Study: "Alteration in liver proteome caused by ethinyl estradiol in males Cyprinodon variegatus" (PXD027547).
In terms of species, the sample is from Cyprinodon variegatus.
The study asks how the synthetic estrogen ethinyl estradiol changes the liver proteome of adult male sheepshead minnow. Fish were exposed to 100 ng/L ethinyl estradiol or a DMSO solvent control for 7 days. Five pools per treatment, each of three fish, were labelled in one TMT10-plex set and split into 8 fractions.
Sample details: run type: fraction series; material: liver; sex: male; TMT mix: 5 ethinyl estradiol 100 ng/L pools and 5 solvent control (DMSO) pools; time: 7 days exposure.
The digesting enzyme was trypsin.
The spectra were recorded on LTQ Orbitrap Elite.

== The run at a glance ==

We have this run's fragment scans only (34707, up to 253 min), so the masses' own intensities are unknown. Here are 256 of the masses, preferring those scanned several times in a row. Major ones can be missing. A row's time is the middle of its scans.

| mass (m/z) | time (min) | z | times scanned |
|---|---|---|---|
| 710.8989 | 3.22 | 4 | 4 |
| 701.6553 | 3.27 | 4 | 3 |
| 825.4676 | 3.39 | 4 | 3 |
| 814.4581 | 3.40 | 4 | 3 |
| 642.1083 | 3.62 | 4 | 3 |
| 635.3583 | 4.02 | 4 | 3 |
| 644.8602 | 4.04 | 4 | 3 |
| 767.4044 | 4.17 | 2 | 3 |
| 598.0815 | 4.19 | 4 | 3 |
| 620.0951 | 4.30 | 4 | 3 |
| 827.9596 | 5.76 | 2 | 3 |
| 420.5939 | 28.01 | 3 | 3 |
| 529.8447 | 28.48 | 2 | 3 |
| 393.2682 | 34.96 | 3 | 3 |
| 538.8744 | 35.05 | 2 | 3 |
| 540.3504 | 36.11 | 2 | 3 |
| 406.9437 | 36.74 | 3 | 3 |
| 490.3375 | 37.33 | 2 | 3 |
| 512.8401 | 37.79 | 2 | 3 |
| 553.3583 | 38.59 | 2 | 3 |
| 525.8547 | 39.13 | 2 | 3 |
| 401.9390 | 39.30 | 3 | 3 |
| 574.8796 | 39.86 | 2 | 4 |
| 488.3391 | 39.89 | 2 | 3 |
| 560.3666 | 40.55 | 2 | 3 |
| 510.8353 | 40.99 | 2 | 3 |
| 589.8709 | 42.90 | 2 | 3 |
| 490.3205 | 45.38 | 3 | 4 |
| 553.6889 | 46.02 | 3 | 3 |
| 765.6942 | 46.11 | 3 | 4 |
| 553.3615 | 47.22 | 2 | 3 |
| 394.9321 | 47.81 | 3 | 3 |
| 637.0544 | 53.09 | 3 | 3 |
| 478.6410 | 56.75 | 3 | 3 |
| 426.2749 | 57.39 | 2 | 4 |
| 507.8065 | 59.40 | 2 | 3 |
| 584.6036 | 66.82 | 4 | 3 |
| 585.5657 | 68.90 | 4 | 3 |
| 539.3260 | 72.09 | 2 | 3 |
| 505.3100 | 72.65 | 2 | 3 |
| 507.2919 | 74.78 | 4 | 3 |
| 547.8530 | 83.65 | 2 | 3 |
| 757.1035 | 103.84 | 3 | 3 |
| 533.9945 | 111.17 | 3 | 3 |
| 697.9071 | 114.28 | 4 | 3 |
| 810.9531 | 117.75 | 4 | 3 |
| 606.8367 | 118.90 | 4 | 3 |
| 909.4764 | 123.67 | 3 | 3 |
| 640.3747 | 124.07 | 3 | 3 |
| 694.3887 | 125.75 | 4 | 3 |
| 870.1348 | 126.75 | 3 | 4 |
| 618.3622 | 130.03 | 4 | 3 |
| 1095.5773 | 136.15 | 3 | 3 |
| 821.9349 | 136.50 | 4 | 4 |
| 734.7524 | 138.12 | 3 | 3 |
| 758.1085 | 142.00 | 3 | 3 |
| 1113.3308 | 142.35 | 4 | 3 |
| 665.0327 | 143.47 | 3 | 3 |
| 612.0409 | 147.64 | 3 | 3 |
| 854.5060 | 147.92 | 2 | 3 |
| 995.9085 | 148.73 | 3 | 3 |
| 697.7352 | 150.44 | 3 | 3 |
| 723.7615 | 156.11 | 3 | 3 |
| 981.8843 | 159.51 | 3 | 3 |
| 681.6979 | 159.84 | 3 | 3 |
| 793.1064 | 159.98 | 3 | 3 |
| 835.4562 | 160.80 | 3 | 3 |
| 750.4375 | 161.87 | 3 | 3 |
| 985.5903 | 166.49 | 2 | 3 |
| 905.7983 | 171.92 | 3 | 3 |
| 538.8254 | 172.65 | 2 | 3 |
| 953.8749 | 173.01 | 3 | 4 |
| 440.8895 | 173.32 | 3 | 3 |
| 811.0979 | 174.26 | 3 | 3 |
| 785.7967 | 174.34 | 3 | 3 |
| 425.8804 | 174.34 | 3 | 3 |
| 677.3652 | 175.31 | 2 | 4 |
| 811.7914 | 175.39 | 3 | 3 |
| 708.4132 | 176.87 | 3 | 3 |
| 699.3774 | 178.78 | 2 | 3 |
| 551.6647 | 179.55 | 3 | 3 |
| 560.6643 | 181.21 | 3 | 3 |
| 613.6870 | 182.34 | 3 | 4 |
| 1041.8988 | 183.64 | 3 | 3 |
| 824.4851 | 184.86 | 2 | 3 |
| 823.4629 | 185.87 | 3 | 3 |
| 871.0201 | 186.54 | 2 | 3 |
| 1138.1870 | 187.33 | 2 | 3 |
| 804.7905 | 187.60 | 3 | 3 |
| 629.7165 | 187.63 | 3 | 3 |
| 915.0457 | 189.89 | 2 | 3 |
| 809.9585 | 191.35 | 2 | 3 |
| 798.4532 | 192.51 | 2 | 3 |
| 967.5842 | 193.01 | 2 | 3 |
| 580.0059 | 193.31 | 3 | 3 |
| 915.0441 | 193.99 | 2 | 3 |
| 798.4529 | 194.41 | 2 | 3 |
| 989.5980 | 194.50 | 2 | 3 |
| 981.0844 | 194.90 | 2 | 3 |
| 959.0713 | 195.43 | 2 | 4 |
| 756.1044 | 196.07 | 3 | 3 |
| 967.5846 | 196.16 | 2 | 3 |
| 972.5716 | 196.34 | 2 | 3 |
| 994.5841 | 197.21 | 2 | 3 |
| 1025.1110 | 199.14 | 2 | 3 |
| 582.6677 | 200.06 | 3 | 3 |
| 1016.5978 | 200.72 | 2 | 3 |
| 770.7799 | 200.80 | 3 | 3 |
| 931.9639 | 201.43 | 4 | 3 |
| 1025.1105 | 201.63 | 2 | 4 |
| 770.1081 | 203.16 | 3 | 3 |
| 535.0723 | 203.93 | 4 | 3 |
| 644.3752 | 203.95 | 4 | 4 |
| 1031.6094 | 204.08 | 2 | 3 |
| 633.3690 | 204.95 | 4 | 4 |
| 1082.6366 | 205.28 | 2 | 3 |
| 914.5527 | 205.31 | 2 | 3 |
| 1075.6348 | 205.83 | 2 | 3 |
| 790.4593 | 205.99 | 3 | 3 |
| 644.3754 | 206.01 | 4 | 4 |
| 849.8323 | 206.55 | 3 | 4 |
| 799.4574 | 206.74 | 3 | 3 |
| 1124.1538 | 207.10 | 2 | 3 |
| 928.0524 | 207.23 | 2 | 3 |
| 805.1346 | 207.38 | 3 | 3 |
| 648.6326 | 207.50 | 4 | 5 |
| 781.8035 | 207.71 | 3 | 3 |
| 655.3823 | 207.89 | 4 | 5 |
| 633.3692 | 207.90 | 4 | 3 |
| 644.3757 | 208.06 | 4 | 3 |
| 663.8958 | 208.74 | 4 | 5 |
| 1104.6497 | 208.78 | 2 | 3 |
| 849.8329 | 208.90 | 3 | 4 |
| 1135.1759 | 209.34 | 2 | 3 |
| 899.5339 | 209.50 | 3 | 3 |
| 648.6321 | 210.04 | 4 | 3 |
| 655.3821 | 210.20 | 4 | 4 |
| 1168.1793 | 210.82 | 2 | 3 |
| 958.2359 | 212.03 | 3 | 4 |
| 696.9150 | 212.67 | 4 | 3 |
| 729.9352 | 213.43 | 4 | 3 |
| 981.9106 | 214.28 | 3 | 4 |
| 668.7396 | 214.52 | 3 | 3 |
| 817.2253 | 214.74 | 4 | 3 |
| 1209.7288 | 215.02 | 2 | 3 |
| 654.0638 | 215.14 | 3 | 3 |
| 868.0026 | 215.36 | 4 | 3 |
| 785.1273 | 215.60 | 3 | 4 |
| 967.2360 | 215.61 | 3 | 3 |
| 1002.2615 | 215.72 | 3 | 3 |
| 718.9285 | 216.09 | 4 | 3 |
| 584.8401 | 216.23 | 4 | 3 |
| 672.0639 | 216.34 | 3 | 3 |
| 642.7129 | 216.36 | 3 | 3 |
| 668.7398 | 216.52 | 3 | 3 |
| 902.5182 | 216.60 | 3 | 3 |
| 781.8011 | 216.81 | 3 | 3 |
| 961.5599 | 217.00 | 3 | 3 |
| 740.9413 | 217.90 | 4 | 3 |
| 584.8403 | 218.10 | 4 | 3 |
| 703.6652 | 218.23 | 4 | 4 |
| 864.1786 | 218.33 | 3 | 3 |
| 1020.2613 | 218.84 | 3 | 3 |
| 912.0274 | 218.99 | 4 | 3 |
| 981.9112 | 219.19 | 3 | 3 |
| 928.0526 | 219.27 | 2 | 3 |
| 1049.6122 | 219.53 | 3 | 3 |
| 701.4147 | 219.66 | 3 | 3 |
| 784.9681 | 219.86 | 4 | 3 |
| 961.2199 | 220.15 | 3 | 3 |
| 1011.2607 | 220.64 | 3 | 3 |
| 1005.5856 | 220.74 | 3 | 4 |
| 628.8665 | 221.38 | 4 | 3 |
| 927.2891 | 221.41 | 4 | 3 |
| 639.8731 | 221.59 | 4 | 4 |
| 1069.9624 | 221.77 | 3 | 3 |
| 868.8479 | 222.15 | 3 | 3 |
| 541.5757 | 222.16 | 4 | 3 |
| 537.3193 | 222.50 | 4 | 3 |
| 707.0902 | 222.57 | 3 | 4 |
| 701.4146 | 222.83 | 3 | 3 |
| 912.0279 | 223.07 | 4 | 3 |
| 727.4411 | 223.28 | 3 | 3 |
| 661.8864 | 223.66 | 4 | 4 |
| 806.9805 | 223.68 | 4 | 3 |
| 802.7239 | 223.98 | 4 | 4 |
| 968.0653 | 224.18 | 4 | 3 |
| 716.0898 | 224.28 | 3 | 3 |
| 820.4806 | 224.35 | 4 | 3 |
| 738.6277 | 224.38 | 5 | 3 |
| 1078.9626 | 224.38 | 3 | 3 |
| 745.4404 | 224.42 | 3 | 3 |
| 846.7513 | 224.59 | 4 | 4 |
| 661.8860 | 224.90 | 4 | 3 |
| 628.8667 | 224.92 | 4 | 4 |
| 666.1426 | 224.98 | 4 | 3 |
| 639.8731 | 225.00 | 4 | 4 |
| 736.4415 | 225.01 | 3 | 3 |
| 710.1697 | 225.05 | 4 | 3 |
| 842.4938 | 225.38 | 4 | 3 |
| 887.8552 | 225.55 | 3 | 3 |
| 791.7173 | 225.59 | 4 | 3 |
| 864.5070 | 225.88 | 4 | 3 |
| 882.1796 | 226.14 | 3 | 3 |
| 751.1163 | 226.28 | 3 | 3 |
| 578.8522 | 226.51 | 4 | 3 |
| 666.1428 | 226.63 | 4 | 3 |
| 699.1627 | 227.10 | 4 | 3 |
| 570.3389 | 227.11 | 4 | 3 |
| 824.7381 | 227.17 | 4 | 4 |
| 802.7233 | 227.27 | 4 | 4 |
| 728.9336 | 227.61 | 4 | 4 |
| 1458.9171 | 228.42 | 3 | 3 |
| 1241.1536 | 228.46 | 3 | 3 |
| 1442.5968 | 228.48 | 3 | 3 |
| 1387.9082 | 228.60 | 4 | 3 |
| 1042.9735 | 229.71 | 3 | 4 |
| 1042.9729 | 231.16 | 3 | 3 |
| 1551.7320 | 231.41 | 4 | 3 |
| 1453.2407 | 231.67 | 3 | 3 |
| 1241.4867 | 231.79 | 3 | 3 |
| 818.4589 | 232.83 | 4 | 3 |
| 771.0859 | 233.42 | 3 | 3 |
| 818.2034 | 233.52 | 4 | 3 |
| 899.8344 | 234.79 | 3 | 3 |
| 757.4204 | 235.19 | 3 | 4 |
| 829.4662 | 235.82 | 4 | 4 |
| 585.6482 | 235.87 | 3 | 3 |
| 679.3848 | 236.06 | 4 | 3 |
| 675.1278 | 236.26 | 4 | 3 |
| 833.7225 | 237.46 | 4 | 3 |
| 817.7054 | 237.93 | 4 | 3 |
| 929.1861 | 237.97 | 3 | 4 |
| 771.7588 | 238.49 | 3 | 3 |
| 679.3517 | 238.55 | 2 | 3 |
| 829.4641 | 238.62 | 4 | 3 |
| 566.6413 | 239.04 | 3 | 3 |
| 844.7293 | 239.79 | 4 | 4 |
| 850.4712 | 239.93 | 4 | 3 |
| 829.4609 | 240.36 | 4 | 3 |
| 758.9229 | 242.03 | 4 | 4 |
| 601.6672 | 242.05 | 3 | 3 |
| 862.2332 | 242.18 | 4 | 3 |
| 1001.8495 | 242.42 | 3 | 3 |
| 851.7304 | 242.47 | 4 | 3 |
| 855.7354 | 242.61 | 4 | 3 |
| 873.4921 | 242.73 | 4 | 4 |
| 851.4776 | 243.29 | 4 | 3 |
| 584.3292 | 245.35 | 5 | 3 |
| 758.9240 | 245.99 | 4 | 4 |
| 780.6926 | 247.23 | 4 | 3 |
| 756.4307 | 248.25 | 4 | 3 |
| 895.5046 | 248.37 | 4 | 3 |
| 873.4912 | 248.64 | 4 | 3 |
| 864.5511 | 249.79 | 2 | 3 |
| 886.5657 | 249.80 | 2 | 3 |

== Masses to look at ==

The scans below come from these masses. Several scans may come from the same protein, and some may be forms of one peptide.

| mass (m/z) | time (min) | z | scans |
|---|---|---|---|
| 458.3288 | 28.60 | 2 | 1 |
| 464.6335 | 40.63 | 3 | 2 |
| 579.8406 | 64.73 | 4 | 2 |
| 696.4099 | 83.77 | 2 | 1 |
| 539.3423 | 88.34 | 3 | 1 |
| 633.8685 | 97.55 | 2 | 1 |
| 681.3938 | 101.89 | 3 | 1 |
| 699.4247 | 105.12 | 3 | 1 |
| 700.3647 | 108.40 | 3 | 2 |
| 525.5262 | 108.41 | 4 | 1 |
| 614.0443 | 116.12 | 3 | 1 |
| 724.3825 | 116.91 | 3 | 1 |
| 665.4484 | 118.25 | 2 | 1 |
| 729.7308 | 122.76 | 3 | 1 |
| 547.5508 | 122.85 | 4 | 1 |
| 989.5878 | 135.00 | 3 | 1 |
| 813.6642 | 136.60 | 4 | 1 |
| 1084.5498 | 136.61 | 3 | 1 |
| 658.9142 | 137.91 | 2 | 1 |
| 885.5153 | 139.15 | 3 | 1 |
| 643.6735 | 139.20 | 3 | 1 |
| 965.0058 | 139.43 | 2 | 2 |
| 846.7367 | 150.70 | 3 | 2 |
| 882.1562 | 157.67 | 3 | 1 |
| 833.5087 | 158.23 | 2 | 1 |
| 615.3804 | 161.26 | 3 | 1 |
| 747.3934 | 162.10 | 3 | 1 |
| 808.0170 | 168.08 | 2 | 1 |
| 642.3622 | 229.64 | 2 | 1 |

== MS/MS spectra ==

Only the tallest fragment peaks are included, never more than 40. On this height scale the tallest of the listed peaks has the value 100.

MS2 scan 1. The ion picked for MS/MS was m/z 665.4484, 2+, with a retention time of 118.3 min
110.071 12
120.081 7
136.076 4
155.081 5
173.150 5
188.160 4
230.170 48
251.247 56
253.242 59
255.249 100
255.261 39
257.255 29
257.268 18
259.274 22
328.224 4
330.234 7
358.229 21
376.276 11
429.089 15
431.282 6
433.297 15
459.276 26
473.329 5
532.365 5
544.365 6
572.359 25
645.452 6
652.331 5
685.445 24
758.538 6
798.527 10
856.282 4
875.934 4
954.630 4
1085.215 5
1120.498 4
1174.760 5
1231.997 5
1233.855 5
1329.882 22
Peak annotations:
y1 +K(tmt): 376.28
y2 +G: 433.30
y3 +V: 532.37
y4 +L: 645.45
y5 +L: 758.54
b1 +(tmt)-Q: 358.23
b2 +T: 459.28
b3 +L: 572.36
b4 +L: 685.45
b5 +L: 798.53
a1: 330.23
a2: 431.28
a3: 544.37
prec: 1329.88
int. TLL: 328.22
whole tag: 230.17
Putative IDs:
1. (tmt)-QTLLLVGK(tmt), probability 99%

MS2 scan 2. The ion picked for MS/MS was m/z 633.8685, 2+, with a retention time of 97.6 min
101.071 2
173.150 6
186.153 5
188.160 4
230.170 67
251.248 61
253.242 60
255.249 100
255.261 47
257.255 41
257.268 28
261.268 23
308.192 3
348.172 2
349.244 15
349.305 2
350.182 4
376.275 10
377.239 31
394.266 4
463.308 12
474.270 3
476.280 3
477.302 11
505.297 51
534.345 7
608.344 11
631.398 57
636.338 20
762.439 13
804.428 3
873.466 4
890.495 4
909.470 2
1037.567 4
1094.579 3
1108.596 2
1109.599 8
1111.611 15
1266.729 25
Peak annotations:
y1 +K(tmt): 376.28
y2 +S: 463.31
y3 +A: 534.35
y4 +P: 631.40
y5 +M: 762.44
y6 +Q: 890.50
b1 +(tmt)-F: 377.24
b2 +Q: 505.30
b3 +M: 636.34
b5 +PA: 804.43
a1: 349.24
a2: 477.30
a3: 608.34
prec: 1266.73
imm(Q): 101.07
whole tag: 230.17
Putative IDs:
1. (tmt)-FQMPASK(tmt), probability 99%

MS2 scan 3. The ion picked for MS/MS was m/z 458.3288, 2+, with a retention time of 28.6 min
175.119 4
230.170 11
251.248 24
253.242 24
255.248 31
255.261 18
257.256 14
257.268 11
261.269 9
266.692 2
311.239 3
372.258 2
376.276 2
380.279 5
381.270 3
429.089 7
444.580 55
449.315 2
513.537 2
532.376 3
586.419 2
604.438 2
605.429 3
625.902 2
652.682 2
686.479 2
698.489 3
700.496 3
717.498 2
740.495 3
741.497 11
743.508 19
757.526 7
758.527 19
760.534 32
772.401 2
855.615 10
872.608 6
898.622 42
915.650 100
Peak annotations: no ion series assigned
Putative IDs: no peptide assigned

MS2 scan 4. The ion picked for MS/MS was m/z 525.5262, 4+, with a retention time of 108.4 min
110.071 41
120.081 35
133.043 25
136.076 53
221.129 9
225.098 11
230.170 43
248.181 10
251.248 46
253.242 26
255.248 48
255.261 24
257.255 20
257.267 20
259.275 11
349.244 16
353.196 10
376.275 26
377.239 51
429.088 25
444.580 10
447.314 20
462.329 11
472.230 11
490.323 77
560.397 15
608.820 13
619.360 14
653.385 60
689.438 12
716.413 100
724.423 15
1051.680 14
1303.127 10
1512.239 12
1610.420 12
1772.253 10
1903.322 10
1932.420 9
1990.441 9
Peak annotations:
y1 +K(tmt): 376.28
y3 +NE: 619.36
y4 +P: 716.41
b1 +(tmt)-F: 377.24
b2 +L: 490.32
b3 +Y: 653.39
b4 +A: 724.42
a1: 349.24
a2: 462.33
int. SH: 225.10
imm(H): 110.07
imm(F): 120.08
imm(C(cam)): 133.04
imm(Y): 136.08
whole tag: 230.17
Putative IDs:
1. (tmt)-FLYAC(cam)GFASHPNEK(tmt), probability 99%

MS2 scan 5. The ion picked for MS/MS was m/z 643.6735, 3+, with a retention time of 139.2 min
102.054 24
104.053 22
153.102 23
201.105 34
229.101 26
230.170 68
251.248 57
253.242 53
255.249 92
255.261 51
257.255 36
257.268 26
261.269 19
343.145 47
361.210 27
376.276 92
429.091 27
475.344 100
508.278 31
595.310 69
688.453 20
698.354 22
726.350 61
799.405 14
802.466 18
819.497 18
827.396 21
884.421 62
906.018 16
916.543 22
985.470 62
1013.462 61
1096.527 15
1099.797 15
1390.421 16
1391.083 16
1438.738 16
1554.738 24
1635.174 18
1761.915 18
Peak annotations:
y1 +K(tmt): 376.28
y2 +V: 475.34
y4 +NV: 688.45
y5 +M: 819.50
y6 +P: 916.54
b1 +(tmt)-M: 361.21
b2 +F: 508.28
b3 +S: 595.31
b4 +M: 726.35
b5 +T: 827.40
b6 +G: 884.42
b7 +E: 1013.46
y5-NH3: 802.47
a4: 698.35
a5: 799.41
a7: 985.47
int. PM-CO: 201.11
int. PM: 229.10
int. PMN: 343.15
imm(E): 102.05
imm(M): 104.05
whole tag: 230.17
Putative IDs:
1. (tmt)-MFSMTGEPMNVVK(tmt), probability 99%

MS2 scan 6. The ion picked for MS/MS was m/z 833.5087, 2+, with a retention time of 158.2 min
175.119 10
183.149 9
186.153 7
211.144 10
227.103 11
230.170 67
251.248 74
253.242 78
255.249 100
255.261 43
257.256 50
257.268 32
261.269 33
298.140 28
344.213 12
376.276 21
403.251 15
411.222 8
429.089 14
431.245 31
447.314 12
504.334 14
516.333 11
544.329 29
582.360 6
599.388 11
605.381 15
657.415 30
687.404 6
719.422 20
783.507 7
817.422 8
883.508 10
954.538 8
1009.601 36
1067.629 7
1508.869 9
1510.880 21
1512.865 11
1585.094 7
Peak annotations:
y1 +R: 175.12
y5: 599.39
y7 +AI: 783.51
y9 +PE: 1009.60
b1 +(tmt)-N: 344.21
b2 +S: 431.25
b3 +L: 544.33
b4 +L: 657.42
b6 +PE: 883.51
b7 +A: 954.54
b8 +I: 1067.63
y5-NH3: 582.36
a2: 403.25
a3: 516.33
int. PEA: 298.14
int. LPEA: 411.22
whole tag: 230.17
Putative IDs:
1. (tmt)-NSLLPEAIPILTR, probability 99%

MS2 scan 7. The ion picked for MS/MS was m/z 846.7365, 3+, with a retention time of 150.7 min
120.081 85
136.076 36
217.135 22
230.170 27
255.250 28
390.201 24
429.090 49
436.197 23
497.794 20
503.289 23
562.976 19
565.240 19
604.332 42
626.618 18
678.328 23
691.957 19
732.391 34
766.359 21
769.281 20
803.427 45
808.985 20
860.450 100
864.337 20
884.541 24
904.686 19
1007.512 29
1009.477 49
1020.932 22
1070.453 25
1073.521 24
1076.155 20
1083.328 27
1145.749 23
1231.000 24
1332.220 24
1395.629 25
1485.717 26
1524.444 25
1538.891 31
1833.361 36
Peak annotations:
y3 +TC(cam)R: 436.20
y4 +E: 565.24
y5 +L: 678.33
y8 +PFS: 1009.48
b1 +(tmt)-C(cam): 390.20
b2 +L: 503.29
b3 +T: 604.33
b4 +Q: 732.39
b5 +A: 803.43
b6 +G: 860.45
b7 +F: 1007.51
imm(F): 120.08
imm(Y): 136.08
whole tag: 230.17
Putative IDs:
1. (tmt)-C(cam)LTQAGFTGSYNPFSLETC(cam)R, probability 99%

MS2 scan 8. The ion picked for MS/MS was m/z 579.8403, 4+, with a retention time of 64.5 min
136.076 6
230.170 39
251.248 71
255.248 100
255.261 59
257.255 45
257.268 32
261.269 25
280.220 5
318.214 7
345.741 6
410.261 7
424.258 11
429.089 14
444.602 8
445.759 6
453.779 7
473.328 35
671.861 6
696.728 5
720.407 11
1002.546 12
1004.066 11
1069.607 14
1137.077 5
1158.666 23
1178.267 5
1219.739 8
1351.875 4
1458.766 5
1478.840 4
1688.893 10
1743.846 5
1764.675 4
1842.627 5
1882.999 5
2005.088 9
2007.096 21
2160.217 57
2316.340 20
Peak annotations:
y2 +PK(tmt): 473.33
y8: 1219.74
b3++ +(tmt)-K(tmt)ME: 424.26
b8++: 671.86
prec++: 1158.67
prec: 2316.34
imm(Y): 136.08
whole tag: 230.17
Putative IDs:
1. (tmt)-K(tmt)MESYGTSSGK(tmt)PK(tmt), probability 90%

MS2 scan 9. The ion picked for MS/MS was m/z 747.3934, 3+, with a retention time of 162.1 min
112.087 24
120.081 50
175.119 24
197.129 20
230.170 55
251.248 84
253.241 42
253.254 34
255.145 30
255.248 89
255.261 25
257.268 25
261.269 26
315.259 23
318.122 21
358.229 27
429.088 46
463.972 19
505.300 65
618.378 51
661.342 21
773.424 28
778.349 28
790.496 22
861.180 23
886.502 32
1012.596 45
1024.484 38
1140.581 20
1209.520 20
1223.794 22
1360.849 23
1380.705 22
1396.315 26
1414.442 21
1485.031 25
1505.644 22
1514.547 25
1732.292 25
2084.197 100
Peak annotations:
y1 +R: 175.12
y6: 778.35
y8 +FV: 1024.48
b1 +(tmt)-Q: 358.23
b2 +F: 505.30
b3 +L: 618.38
y2-NH3: 318.12
b6-H2O: 886.50
imm(R-NH3): 112.09
imm(F): 120.08
whole tag: 230.17
Putative IDs:
1. (tmt)-QFLQASALQFVQIDSC(cam)R, probability 90%

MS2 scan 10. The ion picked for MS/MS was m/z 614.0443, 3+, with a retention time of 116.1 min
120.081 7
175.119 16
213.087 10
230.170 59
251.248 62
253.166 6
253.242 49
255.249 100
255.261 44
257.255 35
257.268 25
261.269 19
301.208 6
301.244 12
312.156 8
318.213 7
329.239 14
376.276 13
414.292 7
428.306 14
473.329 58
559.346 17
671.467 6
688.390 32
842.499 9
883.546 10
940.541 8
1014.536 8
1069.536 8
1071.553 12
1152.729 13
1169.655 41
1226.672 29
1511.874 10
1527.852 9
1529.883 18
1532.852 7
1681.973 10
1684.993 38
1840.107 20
Peak annotations:
y1 +K(tmt): 376.28
y2 +P: 473.33
y4 +VV: 671.47
y6 +PD: 883.55
y8 +LR: 1152.73
y11 +VME: 1511.87
b1 +(tmt)-V: 329.24
b2 +V: 428.31
b3 +M: 559.35
b4 +E: 688.39
b8: 1169.66
b6-NH3: 940.54
a1: 301.24
prec: 1840.11
int. PDV: 312.16
whole tag: 230.17
Putative IDs:
1. (tmt)-VVMELRPDVVPK(tmt), probability 99%

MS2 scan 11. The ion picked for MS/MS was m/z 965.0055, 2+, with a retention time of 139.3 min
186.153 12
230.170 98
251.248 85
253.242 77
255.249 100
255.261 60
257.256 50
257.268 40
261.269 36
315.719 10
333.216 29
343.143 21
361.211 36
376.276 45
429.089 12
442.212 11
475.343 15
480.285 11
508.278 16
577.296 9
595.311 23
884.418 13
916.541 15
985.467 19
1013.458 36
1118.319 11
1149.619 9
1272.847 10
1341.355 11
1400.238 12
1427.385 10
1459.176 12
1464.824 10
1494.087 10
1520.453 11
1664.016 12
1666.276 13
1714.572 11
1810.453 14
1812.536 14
The same neutral mass as scan 5, in a different charge state and at about the same time. Recurring here: scan 5's b1, b2, b3, b6, b7, y1, y2 and y6.
Peak annotations:
y1 +K(tmt): 376.28
y2 +V: 475.34
y6: 916.54
b1 +(tmt)-M: 361.21
b2 +F: 508.28
b3 +S: 595.31
b6 +MTG: 884.42
b7 +E: 1013.46
b3-H2O: 577.30
a1: 333.22
a2: 480.29
a7: 985.47
int. PMN: 343.14
int. PMNV: 442.21
whole tag: 230.17
Putative IDs:
1. (tmt)-MFSMTGEPMNVVK(tmt), probability 99%

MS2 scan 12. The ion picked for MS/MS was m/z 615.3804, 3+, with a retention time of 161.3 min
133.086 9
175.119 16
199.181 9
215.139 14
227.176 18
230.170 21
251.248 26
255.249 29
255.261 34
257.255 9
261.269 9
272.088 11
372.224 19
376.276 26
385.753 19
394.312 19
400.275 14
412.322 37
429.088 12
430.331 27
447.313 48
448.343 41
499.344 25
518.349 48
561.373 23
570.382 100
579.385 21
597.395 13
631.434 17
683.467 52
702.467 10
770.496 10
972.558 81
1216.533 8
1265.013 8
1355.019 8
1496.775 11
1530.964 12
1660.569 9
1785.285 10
Peak annotations:
y1 +K(tmt): 376.28
y2 +A: 447.31
y3 +A: 518.35
y4 +L: 631.43
y5 +A: 702.47
b2 +(tmt)-GL: 400.28
b3 +V: 499.34
b4 +A: 570.38
b5 +I: 683.47
b6 +S: 770.50
b8 +SD: 972.56
whole tag: 230.17
Putative IDs:
1. (tmt)-GLVAISSDVAALAAK(tmt), probability 99%

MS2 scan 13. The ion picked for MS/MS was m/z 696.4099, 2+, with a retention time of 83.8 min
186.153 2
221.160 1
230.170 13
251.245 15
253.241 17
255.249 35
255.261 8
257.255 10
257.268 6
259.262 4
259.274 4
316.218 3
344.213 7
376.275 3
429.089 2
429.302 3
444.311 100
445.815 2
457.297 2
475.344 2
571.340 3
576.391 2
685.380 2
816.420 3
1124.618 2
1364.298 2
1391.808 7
Peak annotations:
y1 +K(tmt): 376.28
y2 +V: 475.34
y3 +T: 576.39
b1 +(tmt)-N: 344.21
b2 +I: 457.30
b3 +N: 571.34
b4 +N: 685.38
b5 +M: 816.42
a1: 316.22
a2: 429.30
prec: 1391.81
whole tag: 230.17
Putative IDs:
1. (tmt)-NINNMTVK(tmt), probability 90%

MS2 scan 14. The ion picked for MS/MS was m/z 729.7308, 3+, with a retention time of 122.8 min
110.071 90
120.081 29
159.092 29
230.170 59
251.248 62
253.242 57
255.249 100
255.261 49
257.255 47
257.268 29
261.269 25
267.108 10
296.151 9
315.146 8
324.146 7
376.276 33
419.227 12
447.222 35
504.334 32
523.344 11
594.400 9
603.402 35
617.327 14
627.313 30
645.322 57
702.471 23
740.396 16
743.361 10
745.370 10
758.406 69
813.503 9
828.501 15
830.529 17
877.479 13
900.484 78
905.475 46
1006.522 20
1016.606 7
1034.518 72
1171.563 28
Peak annotations:
y1 +K(tmt): 376.28
y2 +Q: 504.33
y3 +V: 603.40
y4 +V: 702.47
y5 +Q: 830.53
y6 +W: 1016.61
b2 +(tmt)-GC(cam): 447.22
b4 +PT: 645.32
b5 +L: 758.41
b6 +F: 905.48
b7 +E: 1034.52
b10++ +HWQ: 743.36
y5-NH3: 813.50
b4-H2O: 627.31
b5-H2O: 740.40
a2: 419.23
a4: 617.33
a6: 877.48
a7: 1006.52
int. EH: 267.11
int. HW-CO: 296.15
int. WQ: 315.15
int. HW: 324.15
imm(H): 110.07
imm(F): 120.08
imm(W): 159.09
whole tag: 230.17
Putative IDs:
1. (tmt)-GC(cam)PTLFEHWQVVQK(tmt), probability 99%

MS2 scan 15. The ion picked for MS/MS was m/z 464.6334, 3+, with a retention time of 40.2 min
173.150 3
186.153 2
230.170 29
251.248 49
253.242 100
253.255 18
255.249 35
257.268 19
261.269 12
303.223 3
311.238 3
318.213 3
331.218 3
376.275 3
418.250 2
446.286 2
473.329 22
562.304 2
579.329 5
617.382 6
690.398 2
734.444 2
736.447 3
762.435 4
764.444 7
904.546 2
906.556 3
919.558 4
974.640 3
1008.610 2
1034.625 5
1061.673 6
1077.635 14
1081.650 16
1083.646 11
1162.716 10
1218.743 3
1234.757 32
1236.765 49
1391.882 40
Peak annotations:
y1 +K(tmt): 376.28
y2 +P: 473.33
y5 +SGK(tmt): 974.64
y6 +S: 1061.67
b1 +(tmt)-T: 331.22
b2 +S: 418.25
b4 +SG: 562.30
b5 +K(tmt): 919.56
a1: 303.22
prec: 1391.88
whole tag: 230.17
Putative IDs:
1. (tmt)-TSSGK(tmt)PK(tmt), probability 85%

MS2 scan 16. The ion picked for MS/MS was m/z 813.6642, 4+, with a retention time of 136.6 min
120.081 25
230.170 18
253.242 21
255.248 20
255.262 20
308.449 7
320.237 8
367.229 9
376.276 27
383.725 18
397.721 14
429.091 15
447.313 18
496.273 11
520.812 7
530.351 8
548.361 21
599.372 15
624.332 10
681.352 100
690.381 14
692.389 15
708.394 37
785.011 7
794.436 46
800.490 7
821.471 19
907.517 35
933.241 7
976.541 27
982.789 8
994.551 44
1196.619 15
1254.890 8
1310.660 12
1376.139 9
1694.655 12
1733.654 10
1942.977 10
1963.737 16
Peak annotations:
y1 +K(tmt): 376.28
y2 +A: 447.31
y3 +T: 548.36
y4 +C(cam): 708.39
y5 +I: 821.47
b1 +(tmt)-H: 367.23
b2 +E: 496.27
b4 +GA: 624.33
b5 +G: 681.35
b6 +I: 794.44
b6++: 397.72
b7 +L: 907.52
b8 +S: 994.55
b10 +MA: 1196.62
b11 +N: 1310.66
y3-H2O: 530.35
y4-H2O: 690.38
b8-H2O: 976.54
imm(F): 120.08
whole tag: 230.17
Putative IDs:
1. (tmt)-HEGAGILSMANAGPNTNGSQFFIC(cam)TAK(tmt), probability 99%

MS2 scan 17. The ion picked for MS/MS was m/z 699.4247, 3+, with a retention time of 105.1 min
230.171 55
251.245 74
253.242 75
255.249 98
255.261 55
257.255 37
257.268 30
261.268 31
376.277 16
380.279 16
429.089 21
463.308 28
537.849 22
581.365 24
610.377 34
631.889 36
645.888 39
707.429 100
Peak annotations:
y1 +K(tmt): 376.28
y2 +S: 463.31
y3 +F: 610.38
y4 +P: 707.43
b6++: 537.85
b7++ +S: 581.37
b8++ +E: 645.89
whole tag: 230.17
Putative IDs:
1. (tmt)-SK(tmt)ITVSSEVPFSK(tmt), probability 99%

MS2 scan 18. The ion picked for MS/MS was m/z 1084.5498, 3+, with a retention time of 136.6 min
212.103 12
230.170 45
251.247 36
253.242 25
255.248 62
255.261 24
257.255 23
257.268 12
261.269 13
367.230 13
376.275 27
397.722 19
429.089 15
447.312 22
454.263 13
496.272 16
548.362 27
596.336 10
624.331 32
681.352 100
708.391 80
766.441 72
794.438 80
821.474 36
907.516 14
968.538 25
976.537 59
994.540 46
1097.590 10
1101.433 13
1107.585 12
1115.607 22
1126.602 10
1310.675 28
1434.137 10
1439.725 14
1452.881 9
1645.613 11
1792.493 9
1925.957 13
The same neutral mass as scan 16, at another charge and at about the same time. The peaks in common include that scan's b7, b8, b11, y1, y2, y3, y4 and y5.
Peak annotations:
y1 +K(tmt): 376.28
y2 +A: 447.31
y3 +T: 548.36
y4 +C(cam): 708.39
y5 +I: 821.47
y6 +F: 968.54
y7 +F: 1115.61
b1 +(tmt)-H: 367.23
b2 +E: 496.27
b4 +GA: 624.33
b5 +G: 681.35
b6 +I: 794.44
b6++: 397.72
b7 +L: 907.52
b7++: 454.26
b8 +S: 994.54
b11 +MAN: 1310.68
y7-H2O: 1097.59
b8-H2O: 976.54
b9-H2O: 1107.59
a4: 596.34
a6: 766.44
int. PN: 212.10
whole tag: 230.17
Putative IDs:
1. (tmt)-HEGAGILSMANAGPNTNGSQFFIC(cam)TAK(tmt), probability 99%

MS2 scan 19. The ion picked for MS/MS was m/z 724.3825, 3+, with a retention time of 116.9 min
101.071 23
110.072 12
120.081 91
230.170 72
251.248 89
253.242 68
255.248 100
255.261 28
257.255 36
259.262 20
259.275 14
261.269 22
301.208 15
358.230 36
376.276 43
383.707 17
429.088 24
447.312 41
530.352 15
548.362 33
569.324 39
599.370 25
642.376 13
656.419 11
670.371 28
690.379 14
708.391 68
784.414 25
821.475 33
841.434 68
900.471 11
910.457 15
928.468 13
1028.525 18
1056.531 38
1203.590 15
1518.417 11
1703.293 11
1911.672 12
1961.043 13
Relative to scan 18, the neutral mass is about 1080.50 Da lighter. Shared peaks include scan 18's y1, y2, y3, y4 and y5.
Peak annotations:
y1 +K(tmt): 376.28
y2 +A: 447.31
y3 +T: 548.36
y4 +C(cam): 708.39
y5 +I: 821.48
b1 +(tmt)-A: 301.21
b2 +G: 358.23
b4 +PN: 569.32
b5 +T: 670.37
b6 +N: 784.41
b7 +G: 841.43
b8 +S: 928.47
b9 +Q: 1056.53
b10 +F: 1203.59
y3-H2O: 530.35
y4-H2O: 690.38
b8-H2O: 910.46
a5: 642.38
a8: 900.47
a9: 1028.53
imm(Q): 101.07
imm(F): 120.08
whole tag: 230.17
Putative IDs:
1. (tmt)-AGPNTNGSQFFIC(cam)TAK(tmt), probability 99%

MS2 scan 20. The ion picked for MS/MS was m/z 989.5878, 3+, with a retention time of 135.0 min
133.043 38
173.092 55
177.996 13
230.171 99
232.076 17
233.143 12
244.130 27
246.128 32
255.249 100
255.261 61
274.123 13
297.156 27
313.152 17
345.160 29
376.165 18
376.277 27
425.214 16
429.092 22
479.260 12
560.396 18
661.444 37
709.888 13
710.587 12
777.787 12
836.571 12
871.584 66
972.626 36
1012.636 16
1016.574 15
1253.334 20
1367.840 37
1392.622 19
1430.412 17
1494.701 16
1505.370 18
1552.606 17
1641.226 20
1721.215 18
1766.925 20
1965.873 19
Peak annotations:
y1 +K(tmt): 376.28
y3 +AL: 560.40
y4 +T: 661.44
y6 +PL: 871.58
y7 +T: 972.63
y11: 1367.84
b2 +TA: 173.09
b3 +A: 244.13
int. PAQ: 297.16
int. AC(cam)L: 345.16
imm(C(cam)): 133.04
whole tag: 230.17
Putative IDs:
1. TAAC(cam)LAAGNTVVLK(tmt)PAQVTPLTALK(tmt), probability 90%

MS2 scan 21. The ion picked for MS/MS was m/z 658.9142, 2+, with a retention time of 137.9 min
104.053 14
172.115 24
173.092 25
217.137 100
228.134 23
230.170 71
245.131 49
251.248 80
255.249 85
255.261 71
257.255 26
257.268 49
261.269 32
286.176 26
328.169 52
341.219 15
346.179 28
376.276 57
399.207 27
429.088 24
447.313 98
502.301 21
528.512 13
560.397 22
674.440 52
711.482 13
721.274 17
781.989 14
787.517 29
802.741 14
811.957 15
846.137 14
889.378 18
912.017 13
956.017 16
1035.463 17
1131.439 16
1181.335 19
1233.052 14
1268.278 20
Peak annotations:
y1 +K(tmt): 376.28
y2 +A: 447.31
y3 +I: 560.40
y4 +N: 674.44
y5 +L: 787.52
b2 +ML: 245.13
b3 +T: 346.18
b3-H2O: 328.17
b4-H2O: 399.21
a2: 217.14
int. LTA: 286.18
int. LLN: 341.22
imm(M): 104.05
whole tag: 230.17
Putative IDs:
1. MLTALLNIAK(tmt), probability 99%

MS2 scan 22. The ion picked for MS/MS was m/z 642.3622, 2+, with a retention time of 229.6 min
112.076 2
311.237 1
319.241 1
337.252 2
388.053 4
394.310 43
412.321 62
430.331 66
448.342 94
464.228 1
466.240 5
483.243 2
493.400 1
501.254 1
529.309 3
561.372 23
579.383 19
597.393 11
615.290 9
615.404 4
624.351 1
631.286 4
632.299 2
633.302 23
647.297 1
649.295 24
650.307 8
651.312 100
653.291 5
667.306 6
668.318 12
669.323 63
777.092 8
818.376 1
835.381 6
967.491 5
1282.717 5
Peak annotations: no ion series assigned
Putative IDs: unknown

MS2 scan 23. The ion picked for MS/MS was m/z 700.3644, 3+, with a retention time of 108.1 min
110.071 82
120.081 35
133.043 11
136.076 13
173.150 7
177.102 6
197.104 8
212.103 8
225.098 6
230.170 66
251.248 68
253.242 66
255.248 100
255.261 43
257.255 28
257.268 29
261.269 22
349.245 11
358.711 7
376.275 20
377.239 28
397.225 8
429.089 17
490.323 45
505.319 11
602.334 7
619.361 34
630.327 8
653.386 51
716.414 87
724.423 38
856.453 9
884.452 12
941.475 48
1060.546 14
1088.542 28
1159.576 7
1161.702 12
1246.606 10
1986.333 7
The same neutral mass as scan 4, at another charge and at about the same time. Recurring here: scan 4's b1, b2, b3, b4, y1, y3 and y4.
Peak annotations:
y1 +K(tmt): 376.28
y2 +E: 505.32
y3 +N: 619.36
y4 +P: 716.41
y4++: 358.71
b1 +(tmt)-F: 377.24
b2 +L: 490.32
b3 +Y: 653.39
b4 +A: 724.42
b5 +C(cam): 884.45
b6 +G: 941.48
b7 +F: 1088.54
b8 +A: 1159.58
b9 +S: 1246.61
y3-NH3: 602.33
a1: 349.25
a5: 856.45
a7: 1060.55
int. SH-CO: 197.10
int. PN: 212.10
int. SH: 225.10
imm(H): 110.07
imm(F): 120.08
imm(C(cam)): 133.04
imm(Y): 136.08
whole tag: 230.17
Putative IDs:
1. (tmt)-FLYAC(cam)GFASHPNEK(tmt), probability 99%

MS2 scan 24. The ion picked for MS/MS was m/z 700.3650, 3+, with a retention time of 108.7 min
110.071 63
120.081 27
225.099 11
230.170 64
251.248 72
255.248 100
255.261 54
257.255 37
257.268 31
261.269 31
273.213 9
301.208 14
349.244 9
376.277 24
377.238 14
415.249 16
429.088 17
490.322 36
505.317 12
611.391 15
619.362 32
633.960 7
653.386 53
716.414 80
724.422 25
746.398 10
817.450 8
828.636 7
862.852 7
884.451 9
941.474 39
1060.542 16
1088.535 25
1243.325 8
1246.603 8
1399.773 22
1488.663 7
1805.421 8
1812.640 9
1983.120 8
The same precursor as scan 23. The peaks in common include that scan's b5, b6, b7, b9, y1, y2, y3 and y4.
Peak annotations:
y1 +K(tmt): 376.28
y2 +E: 505.32
y3 +N: 619.36
y4 +P: 716.41
b1 +(tmt)-F: 377.24
b2 +L: 490.32
b3 +Y: 653.39
b4 +A: 724.42
b5 +C(cam): 884.45
b6 +G: 941.47
b7 +F: 1088.54
b9 +AS: 1246.60
a1: 349.24
a7: 1060.54
int. SH: 225.10
imm(H): 110.07
imm(F): 120.08
whole tag: 230.17
Putative IDs:
1. (tmt)-FLYAC(cam)GFASHPNEK(tmt), probability 99%

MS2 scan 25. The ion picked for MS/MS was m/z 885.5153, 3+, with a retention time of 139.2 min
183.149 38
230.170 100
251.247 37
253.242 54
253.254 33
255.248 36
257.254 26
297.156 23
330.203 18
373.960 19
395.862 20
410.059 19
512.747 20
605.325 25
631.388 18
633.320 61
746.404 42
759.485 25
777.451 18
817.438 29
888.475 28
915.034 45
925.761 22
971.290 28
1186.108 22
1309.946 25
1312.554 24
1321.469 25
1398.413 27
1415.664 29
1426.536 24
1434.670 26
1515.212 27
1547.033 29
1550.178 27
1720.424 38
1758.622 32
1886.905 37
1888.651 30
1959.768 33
Peak annotations:
y3 +PLT: 330.20
b4: 633.32
b5 +L: 746.40
b6 +A: 817.44
b7 +A: 888.48
b14++: 915.03
a4: 605.33
whole tag: 230.17
Putative IDs:
1. (tmt)-TAAC(cam)LAAGNTVVLK(tmt)PAQVTPLT, probability 90%

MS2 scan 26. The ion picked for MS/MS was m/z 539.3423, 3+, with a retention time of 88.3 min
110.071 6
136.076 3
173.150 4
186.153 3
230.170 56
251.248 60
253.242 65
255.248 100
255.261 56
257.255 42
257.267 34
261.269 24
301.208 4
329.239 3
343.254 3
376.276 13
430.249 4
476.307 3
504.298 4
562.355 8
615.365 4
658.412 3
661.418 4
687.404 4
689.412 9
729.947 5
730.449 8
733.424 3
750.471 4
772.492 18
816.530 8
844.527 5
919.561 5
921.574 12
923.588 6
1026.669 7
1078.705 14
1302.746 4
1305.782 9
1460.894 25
Peak annotations:
y1 +K(tmt): 376.28
y2 +W: 562.36
y4 +PL: 772.49
y7++ +EGK(tmt): 658.41
b1 +(tmt)-A: 301.21
b2 +E: 430.25
b4 +GK(tmt): 844.53
a4: 816.53
whole tag: 230.17
Putative IDs:
1. (tmt)-AEGK(tmt)PLWK(tmt), probability 85%

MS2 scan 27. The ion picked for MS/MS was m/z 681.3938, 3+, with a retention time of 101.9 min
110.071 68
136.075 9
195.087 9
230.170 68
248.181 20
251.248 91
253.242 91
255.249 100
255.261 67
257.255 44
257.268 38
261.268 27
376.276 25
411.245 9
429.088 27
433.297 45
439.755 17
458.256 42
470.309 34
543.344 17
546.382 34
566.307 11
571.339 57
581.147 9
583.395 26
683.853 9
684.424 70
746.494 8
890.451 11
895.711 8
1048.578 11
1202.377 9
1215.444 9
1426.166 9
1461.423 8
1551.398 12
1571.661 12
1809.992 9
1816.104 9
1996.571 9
Peak annotations:
y1 +K(tmt): 376.28
y2 +G: 433.30
y3 +L: 546.38
y5 +SI: 746.49
b2 +(tmt)-NN: 458.26
b3 +I: 571.34
b4 +L: 684.42
b5++ +H: 411.25
b6++ +G: 439.76
b8-H2O: 1048.58
a3: 543.34
imm(H): 110.07
whole tag: 230.17
Putative IDs:
1. (tmt)-NNILHGSTTESILGK(tmt), probability 99%

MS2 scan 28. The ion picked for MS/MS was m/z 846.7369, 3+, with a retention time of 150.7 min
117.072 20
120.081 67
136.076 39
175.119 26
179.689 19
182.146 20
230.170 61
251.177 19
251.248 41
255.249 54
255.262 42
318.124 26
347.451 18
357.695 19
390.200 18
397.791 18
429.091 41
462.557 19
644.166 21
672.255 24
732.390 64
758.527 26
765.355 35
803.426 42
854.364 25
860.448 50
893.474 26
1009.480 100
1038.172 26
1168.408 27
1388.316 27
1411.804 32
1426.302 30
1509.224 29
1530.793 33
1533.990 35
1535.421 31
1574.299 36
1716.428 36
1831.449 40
The same precursor as scan 7 and at about the same time. Shared peaks include scan 7's b1, b4, b5, b6 and y8.
Peak annotations:
y1 +R: 175.12
y6: 765.36
y8 +PF: 1009.48
b1 +(tmt)-C(cam): 390.20
b4 +LTQ: 732.39
b5 +A: 803.43
b6 +G: 860.45
y2-NH3: 318.12
imm(F): 120.08
imm(Y): 136.08
whole tag: 230.17
Putative IDs:
1. (tmt)-C(cam)LTQAGFTGSYNPFSLETC(cam)R, probability 90%

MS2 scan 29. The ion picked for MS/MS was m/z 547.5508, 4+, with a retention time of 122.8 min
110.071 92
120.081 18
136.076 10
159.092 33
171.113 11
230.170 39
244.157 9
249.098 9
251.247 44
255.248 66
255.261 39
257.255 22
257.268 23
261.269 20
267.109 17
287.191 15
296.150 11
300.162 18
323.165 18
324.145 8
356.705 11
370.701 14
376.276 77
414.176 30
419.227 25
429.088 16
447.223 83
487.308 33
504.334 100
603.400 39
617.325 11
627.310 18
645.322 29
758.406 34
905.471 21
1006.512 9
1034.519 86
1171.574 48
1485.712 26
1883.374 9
Same neutral mass as scan 14, at another charge and at about the same time. The peaks in common include scan 14's b2, b4, b5, b6, b7, y1, y2 and y3.
Peak annotations:
y1 +K(tmt): 376.28
y2 +Q: 504.33
y3 +V: 603.40
b1 +(tmt)-G: 287.19
b2 +C(cam): 447.22
b4 +PT: 645.32
b5 +L: 758.41
b6 +F: 905.47
b7 +E: 1034.52
b8 +H: 1171.57
b10 +WQ: 1485.71
y2-NH3: 487.31
y2-NH3++: 244.16
b4-H2O: 627.31
a2: 419.23
a4: 617.33
int. EH-H2O: 249.10
int. EH: 267.11
int. HW-CO: 296.15
int. HW: 324.15
int. FEH: 414.18
imm(H): 110.07
imm(F): 120.08
imm(W): 159.09
whole tag: 230.17
Putative IDs:
1. (tmt)-GC(cam)PTLFEHWQVVQK(tmt), probability 99%

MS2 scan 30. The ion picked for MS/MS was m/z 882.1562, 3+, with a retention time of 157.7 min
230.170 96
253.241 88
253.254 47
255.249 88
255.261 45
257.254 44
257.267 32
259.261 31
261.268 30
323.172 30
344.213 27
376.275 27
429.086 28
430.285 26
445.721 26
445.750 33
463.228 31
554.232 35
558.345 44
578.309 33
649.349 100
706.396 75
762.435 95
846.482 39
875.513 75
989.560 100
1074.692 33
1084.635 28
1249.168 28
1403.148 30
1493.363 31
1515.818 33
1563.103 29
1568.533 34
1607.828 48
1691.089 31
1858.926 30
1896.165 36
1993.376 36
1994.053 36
Peak annotations:
y1 +K(tmt): 376.28
y5: 706.40
b1 +(tmt)-N: 344.21
b3 +FS: 578.31
b4 +A: 649.35
b5 +I: 762.44
b6 +I: 875.51
b7 +N: 989.56
int. PPQ: 323.17
whole tag: 230.17
Putative IDs:
1. (tmt)-NFSAIINPPQAC(cam)ILAVGGSEK(tmt), probability 90%

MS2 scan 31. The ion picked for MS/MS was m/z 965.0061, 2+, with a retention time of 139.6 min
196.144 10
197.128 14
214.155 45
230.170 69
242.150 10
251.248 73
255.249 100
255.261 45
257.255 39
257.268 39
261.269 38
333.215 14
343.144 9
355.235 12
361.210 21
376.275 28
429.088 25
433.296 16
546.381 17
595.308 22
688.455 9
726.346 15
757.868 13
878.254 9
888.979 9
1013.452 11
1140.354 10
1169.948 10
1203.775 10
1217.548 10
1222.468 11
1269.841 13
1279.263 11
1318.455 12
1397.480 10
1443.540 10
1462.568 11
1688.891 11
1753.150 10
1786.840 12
Same neutral mass as scan 5, at another charge and at about the same time. The peaks in common include that scan's b1, b3, b4, b7, y1 and y4.
Peak annotations:
y1 +K(tmt): 376.28
y4 +NVV: 688.46
b1 +(tmt)-M: 361.21
b3 +FS: 595.31
b4 +M: 726.35
b7 +TGE: 1013.45
a1: 333.22
whole tag: 230.17
Putative IDs:
1. (tmt)-MFSMTGEPMNVVK(tmt), probability 90%

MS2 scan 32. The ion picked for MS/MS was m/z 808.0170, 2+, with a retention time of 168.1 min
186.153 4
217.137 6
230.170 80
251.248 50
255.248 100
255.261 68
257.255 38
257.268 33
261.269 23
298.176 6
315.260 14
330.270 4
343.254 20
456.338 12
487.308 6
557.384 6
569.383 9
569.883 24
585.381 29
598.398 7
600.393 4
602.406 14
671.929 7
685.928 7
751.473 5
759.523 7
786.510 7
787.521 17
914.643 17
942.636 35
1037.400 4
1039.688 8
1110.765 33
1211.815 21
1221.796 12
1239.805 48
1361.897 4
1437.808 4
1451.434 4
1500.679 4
Peak annotations:
b1 +(tmt)-L: 343.25
b2 +L: 456.34
b3 +E: 585.38
b4 +K(tmt): 942.64
b5 +P: 1039.69
b6++ +V: 569.88
b7 +T: 1239.81
b8++ +M: 685.93
b7-H2O: 1221.80
a1: 315.26
a3: 557.38
a4: 914.64
a7: 1211.82
int. PVT: 298.18
int. LEK(tmt): 600.39
whole tag: 230.17
Putative IDs:
1. (tmt)-LLEK(tmt)PVTMLL, probability 95%

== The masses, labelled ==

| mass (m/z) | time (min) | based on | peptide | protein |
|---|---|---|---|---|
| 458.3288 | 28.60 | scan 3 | not assigned | - |
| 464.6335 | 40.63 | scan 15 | (tmt)-TSSGK(tmt)PK(tmt) | Peptidyl-prolyl cis-trans isomerase (A0A3Q2CMC8) |
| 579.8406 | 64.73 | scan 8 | (tmt)-K(tmt)MESYGTSSGK(tmt)PK(tmt) | Peptidyl-prolyl cis-trans isomerase (A0A3Q2CMC8) |
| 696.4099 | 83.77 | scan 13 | (tmt)-NINNMTVK(tmt) | Aldehyde dehydrogenase domain-containing protein (A0A3Q2FSW7) |
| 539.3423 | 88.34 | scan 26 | (tmt)-AEGK(tmt)PLWK(tmt) | Mitochondrial enolase superfamily member 1 (A0A3Q2FF81) |
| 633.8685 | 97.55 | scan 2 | (tmt)-FQMPASK(tmt) | Microsomal triglyceride transfer protein (A0A3Q2CVG4) |
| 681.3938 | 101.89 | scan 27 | (tmt)-NNILHGSTTESILGK(tmt) | Microsomal triglyceride transfer protein (A0A3Q2CVG4) |
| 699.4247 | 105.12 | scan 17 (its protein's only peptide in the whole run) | (tmt)-SK(tmt)ITVSSEVPFSK(tmt) | Large ribosomal subunit protein eL22 (A0A3Q2EI00) (rests on one peptide) |
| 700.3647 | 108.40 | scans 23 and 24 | (tmt)-FLYAC(cam)GFASHPNEK(tmt) | Microsomal triglyceride transfer protein (A0A3Q2CVG4) |
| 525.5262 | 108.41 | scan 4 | (tmt)-FLYAC(cam)GFASHPNEK(tmt) | Microsomal triglyceride transfer protein (A0A3Q2CVG4) |
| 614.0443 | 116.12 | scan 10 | (tmt)-VVMELRPDVVPK(tmt) | Peptidyl-prolyl cis-trans isomerase (A0A3Q2CMC8) |
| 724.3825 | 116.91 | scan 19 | (tmt)-AGPNTNGSQFFIC(cam)TAK(tmt) | Peptidyl-prolyl cis-trans isomerase (A0A3Q2CMC8) |
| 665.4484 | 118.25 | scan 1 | (tmt)-QTLLLVGK(tmt) | Microsomal triglyceride transfer protein (A0A3Q2CVG4) |
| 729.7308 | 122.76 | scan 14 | (tmt)-GC(cam)PTLFEHWQVVQK(tmt) | Microsomal triglyceride transfer protein (A0A3Q2CVG4) |
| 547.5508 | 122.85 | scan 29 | (tmt)-GC(cam)PTLFEHWQVVQK(tmt) | Microsomal triglyceride transfer protein (A0A3Q2CVG4) |
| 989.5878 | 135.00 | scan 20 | TAAC(cam)LAAGNTVVLK(tmt)PAQVTPLTALK(tmt) | Aldehyde dehydrogenase domain-containing protein (A0A3Q2FSW7) |
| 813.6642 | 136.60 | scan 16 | (tmt)-HEGAGILSMANAGPNTNGSQFFIC(cam)TAK(tmt) | Peptidyl-prolyl cis-trans isomerase (A0A3Q2CMC8) |
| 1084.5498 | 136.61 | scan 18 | (tmt)-HEGAGILSMANAGPNTNGSQFFIC(cam)TAK(tmt) | Peptidyl-prolyl cis-trans isomerase (A0A3Q2CMC8) |
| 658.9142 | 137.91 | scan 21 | MLTALLNIAK(tmt) | Microsomal triglyceride transfer protein (A0A3Q2CVG4) |
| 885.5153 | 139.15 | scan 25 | (tmt)-TAAC(cam)LAAGNTVVLK(tmt)PAQVTPLT | Aldehyde dehydrogenase domain-containing protein (A0A3Q2FSW7) |
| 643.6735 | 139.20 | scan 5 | (tmt)-MFSMTGEPMNVVK(tmt) | Microsomal triglyceride transfer protein (A0A3Q2CVG4) |
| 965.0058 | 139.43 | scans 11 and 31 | (tmt)-MFSMTGEPMNVVK(tmt) | Microsomal triglyceride transfer protein (A0A3Q2CVG4) |
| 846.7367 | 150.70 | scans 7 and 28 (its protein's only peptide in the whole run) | (tmt)-C(cam)LTQAGFTGSYNPFSLETC(cam)R | Grancalcin (A0A3Q2CTZ3) (rests on one peptide) |
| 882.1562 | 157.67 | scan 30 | (tmt)-NFSAIINPPQAC(cam)ILAVGGSEK(tmt) | Acetyltransferase component of pyruvate dehydrogenase complex (A0A3Q2CYJ8) |
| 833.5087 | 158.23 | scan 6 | (tmt)-NSLLPEAIPILTR | Microsomal triglyceride transfer protein (A0A3Q2CVG4) |
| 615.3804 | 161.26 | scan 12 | (tmt)-GLVAISSDVAALAAK(tmt) | Acetyltransferase component of pyruvate dehydrogenase complex (A0A3Q2CYJ8) |
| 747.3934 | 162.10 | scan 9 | (tmt)-QFLQASALQFVQIDSC(cam)R | Mitochondrial enolase superfamily member 1 (A0A3Q2FF81) |
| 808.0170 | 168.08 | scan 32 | (tmt)-LLEK(tmt)PVTMLL | Acetyltransferase component of pyruvate dehydrogenase complex (A0A3Q2CYJ8) |
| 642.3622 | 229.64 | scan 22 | not assigned | - |

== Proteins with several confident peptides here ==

- Scans 1, 2, 4, 5, 6, 11, 14, 21, 23, 24, 27, 29 and 31: 8 peptides of Microsomal triglyceride transfer protein (A0A3Q2CVG4). These scans cover residues 102-116, 257-264, 303-316, 396-419, 482-494, 588-594 and 720-732 of its 889 residues.
- Scans 8, 10, 15, 16, 18 and 19: 5 peptides of Peptidyl-prolyl cis-trans isomerase (A0A3Q2CMC8). These scans cover residues 20-31, 92-118 and 141-153 of its 164 residues.
- Scans 9 and 26: 2 peptides of Mitochondrial enolase superfamily member 1 (A0A3Q2FF81). These scans cover residues 126-133 and 312-328 of its 410 residues.
- Scans 12, 30 and 32: 3 peptides of Acetyltransferase component of pyruvate dehydrogenase complex (A0A3Q2CYJ8). These scans cover residues 519-533, 561-581 and 624-633 of its 633 residues.
- Scans 13, 20 and 25: 3 peptides of Aldehyde dehydrogenase domain-containing protein (A0A3Q2FSW7). These scans cover residues 9-16 and 159-183 of its 216 residues.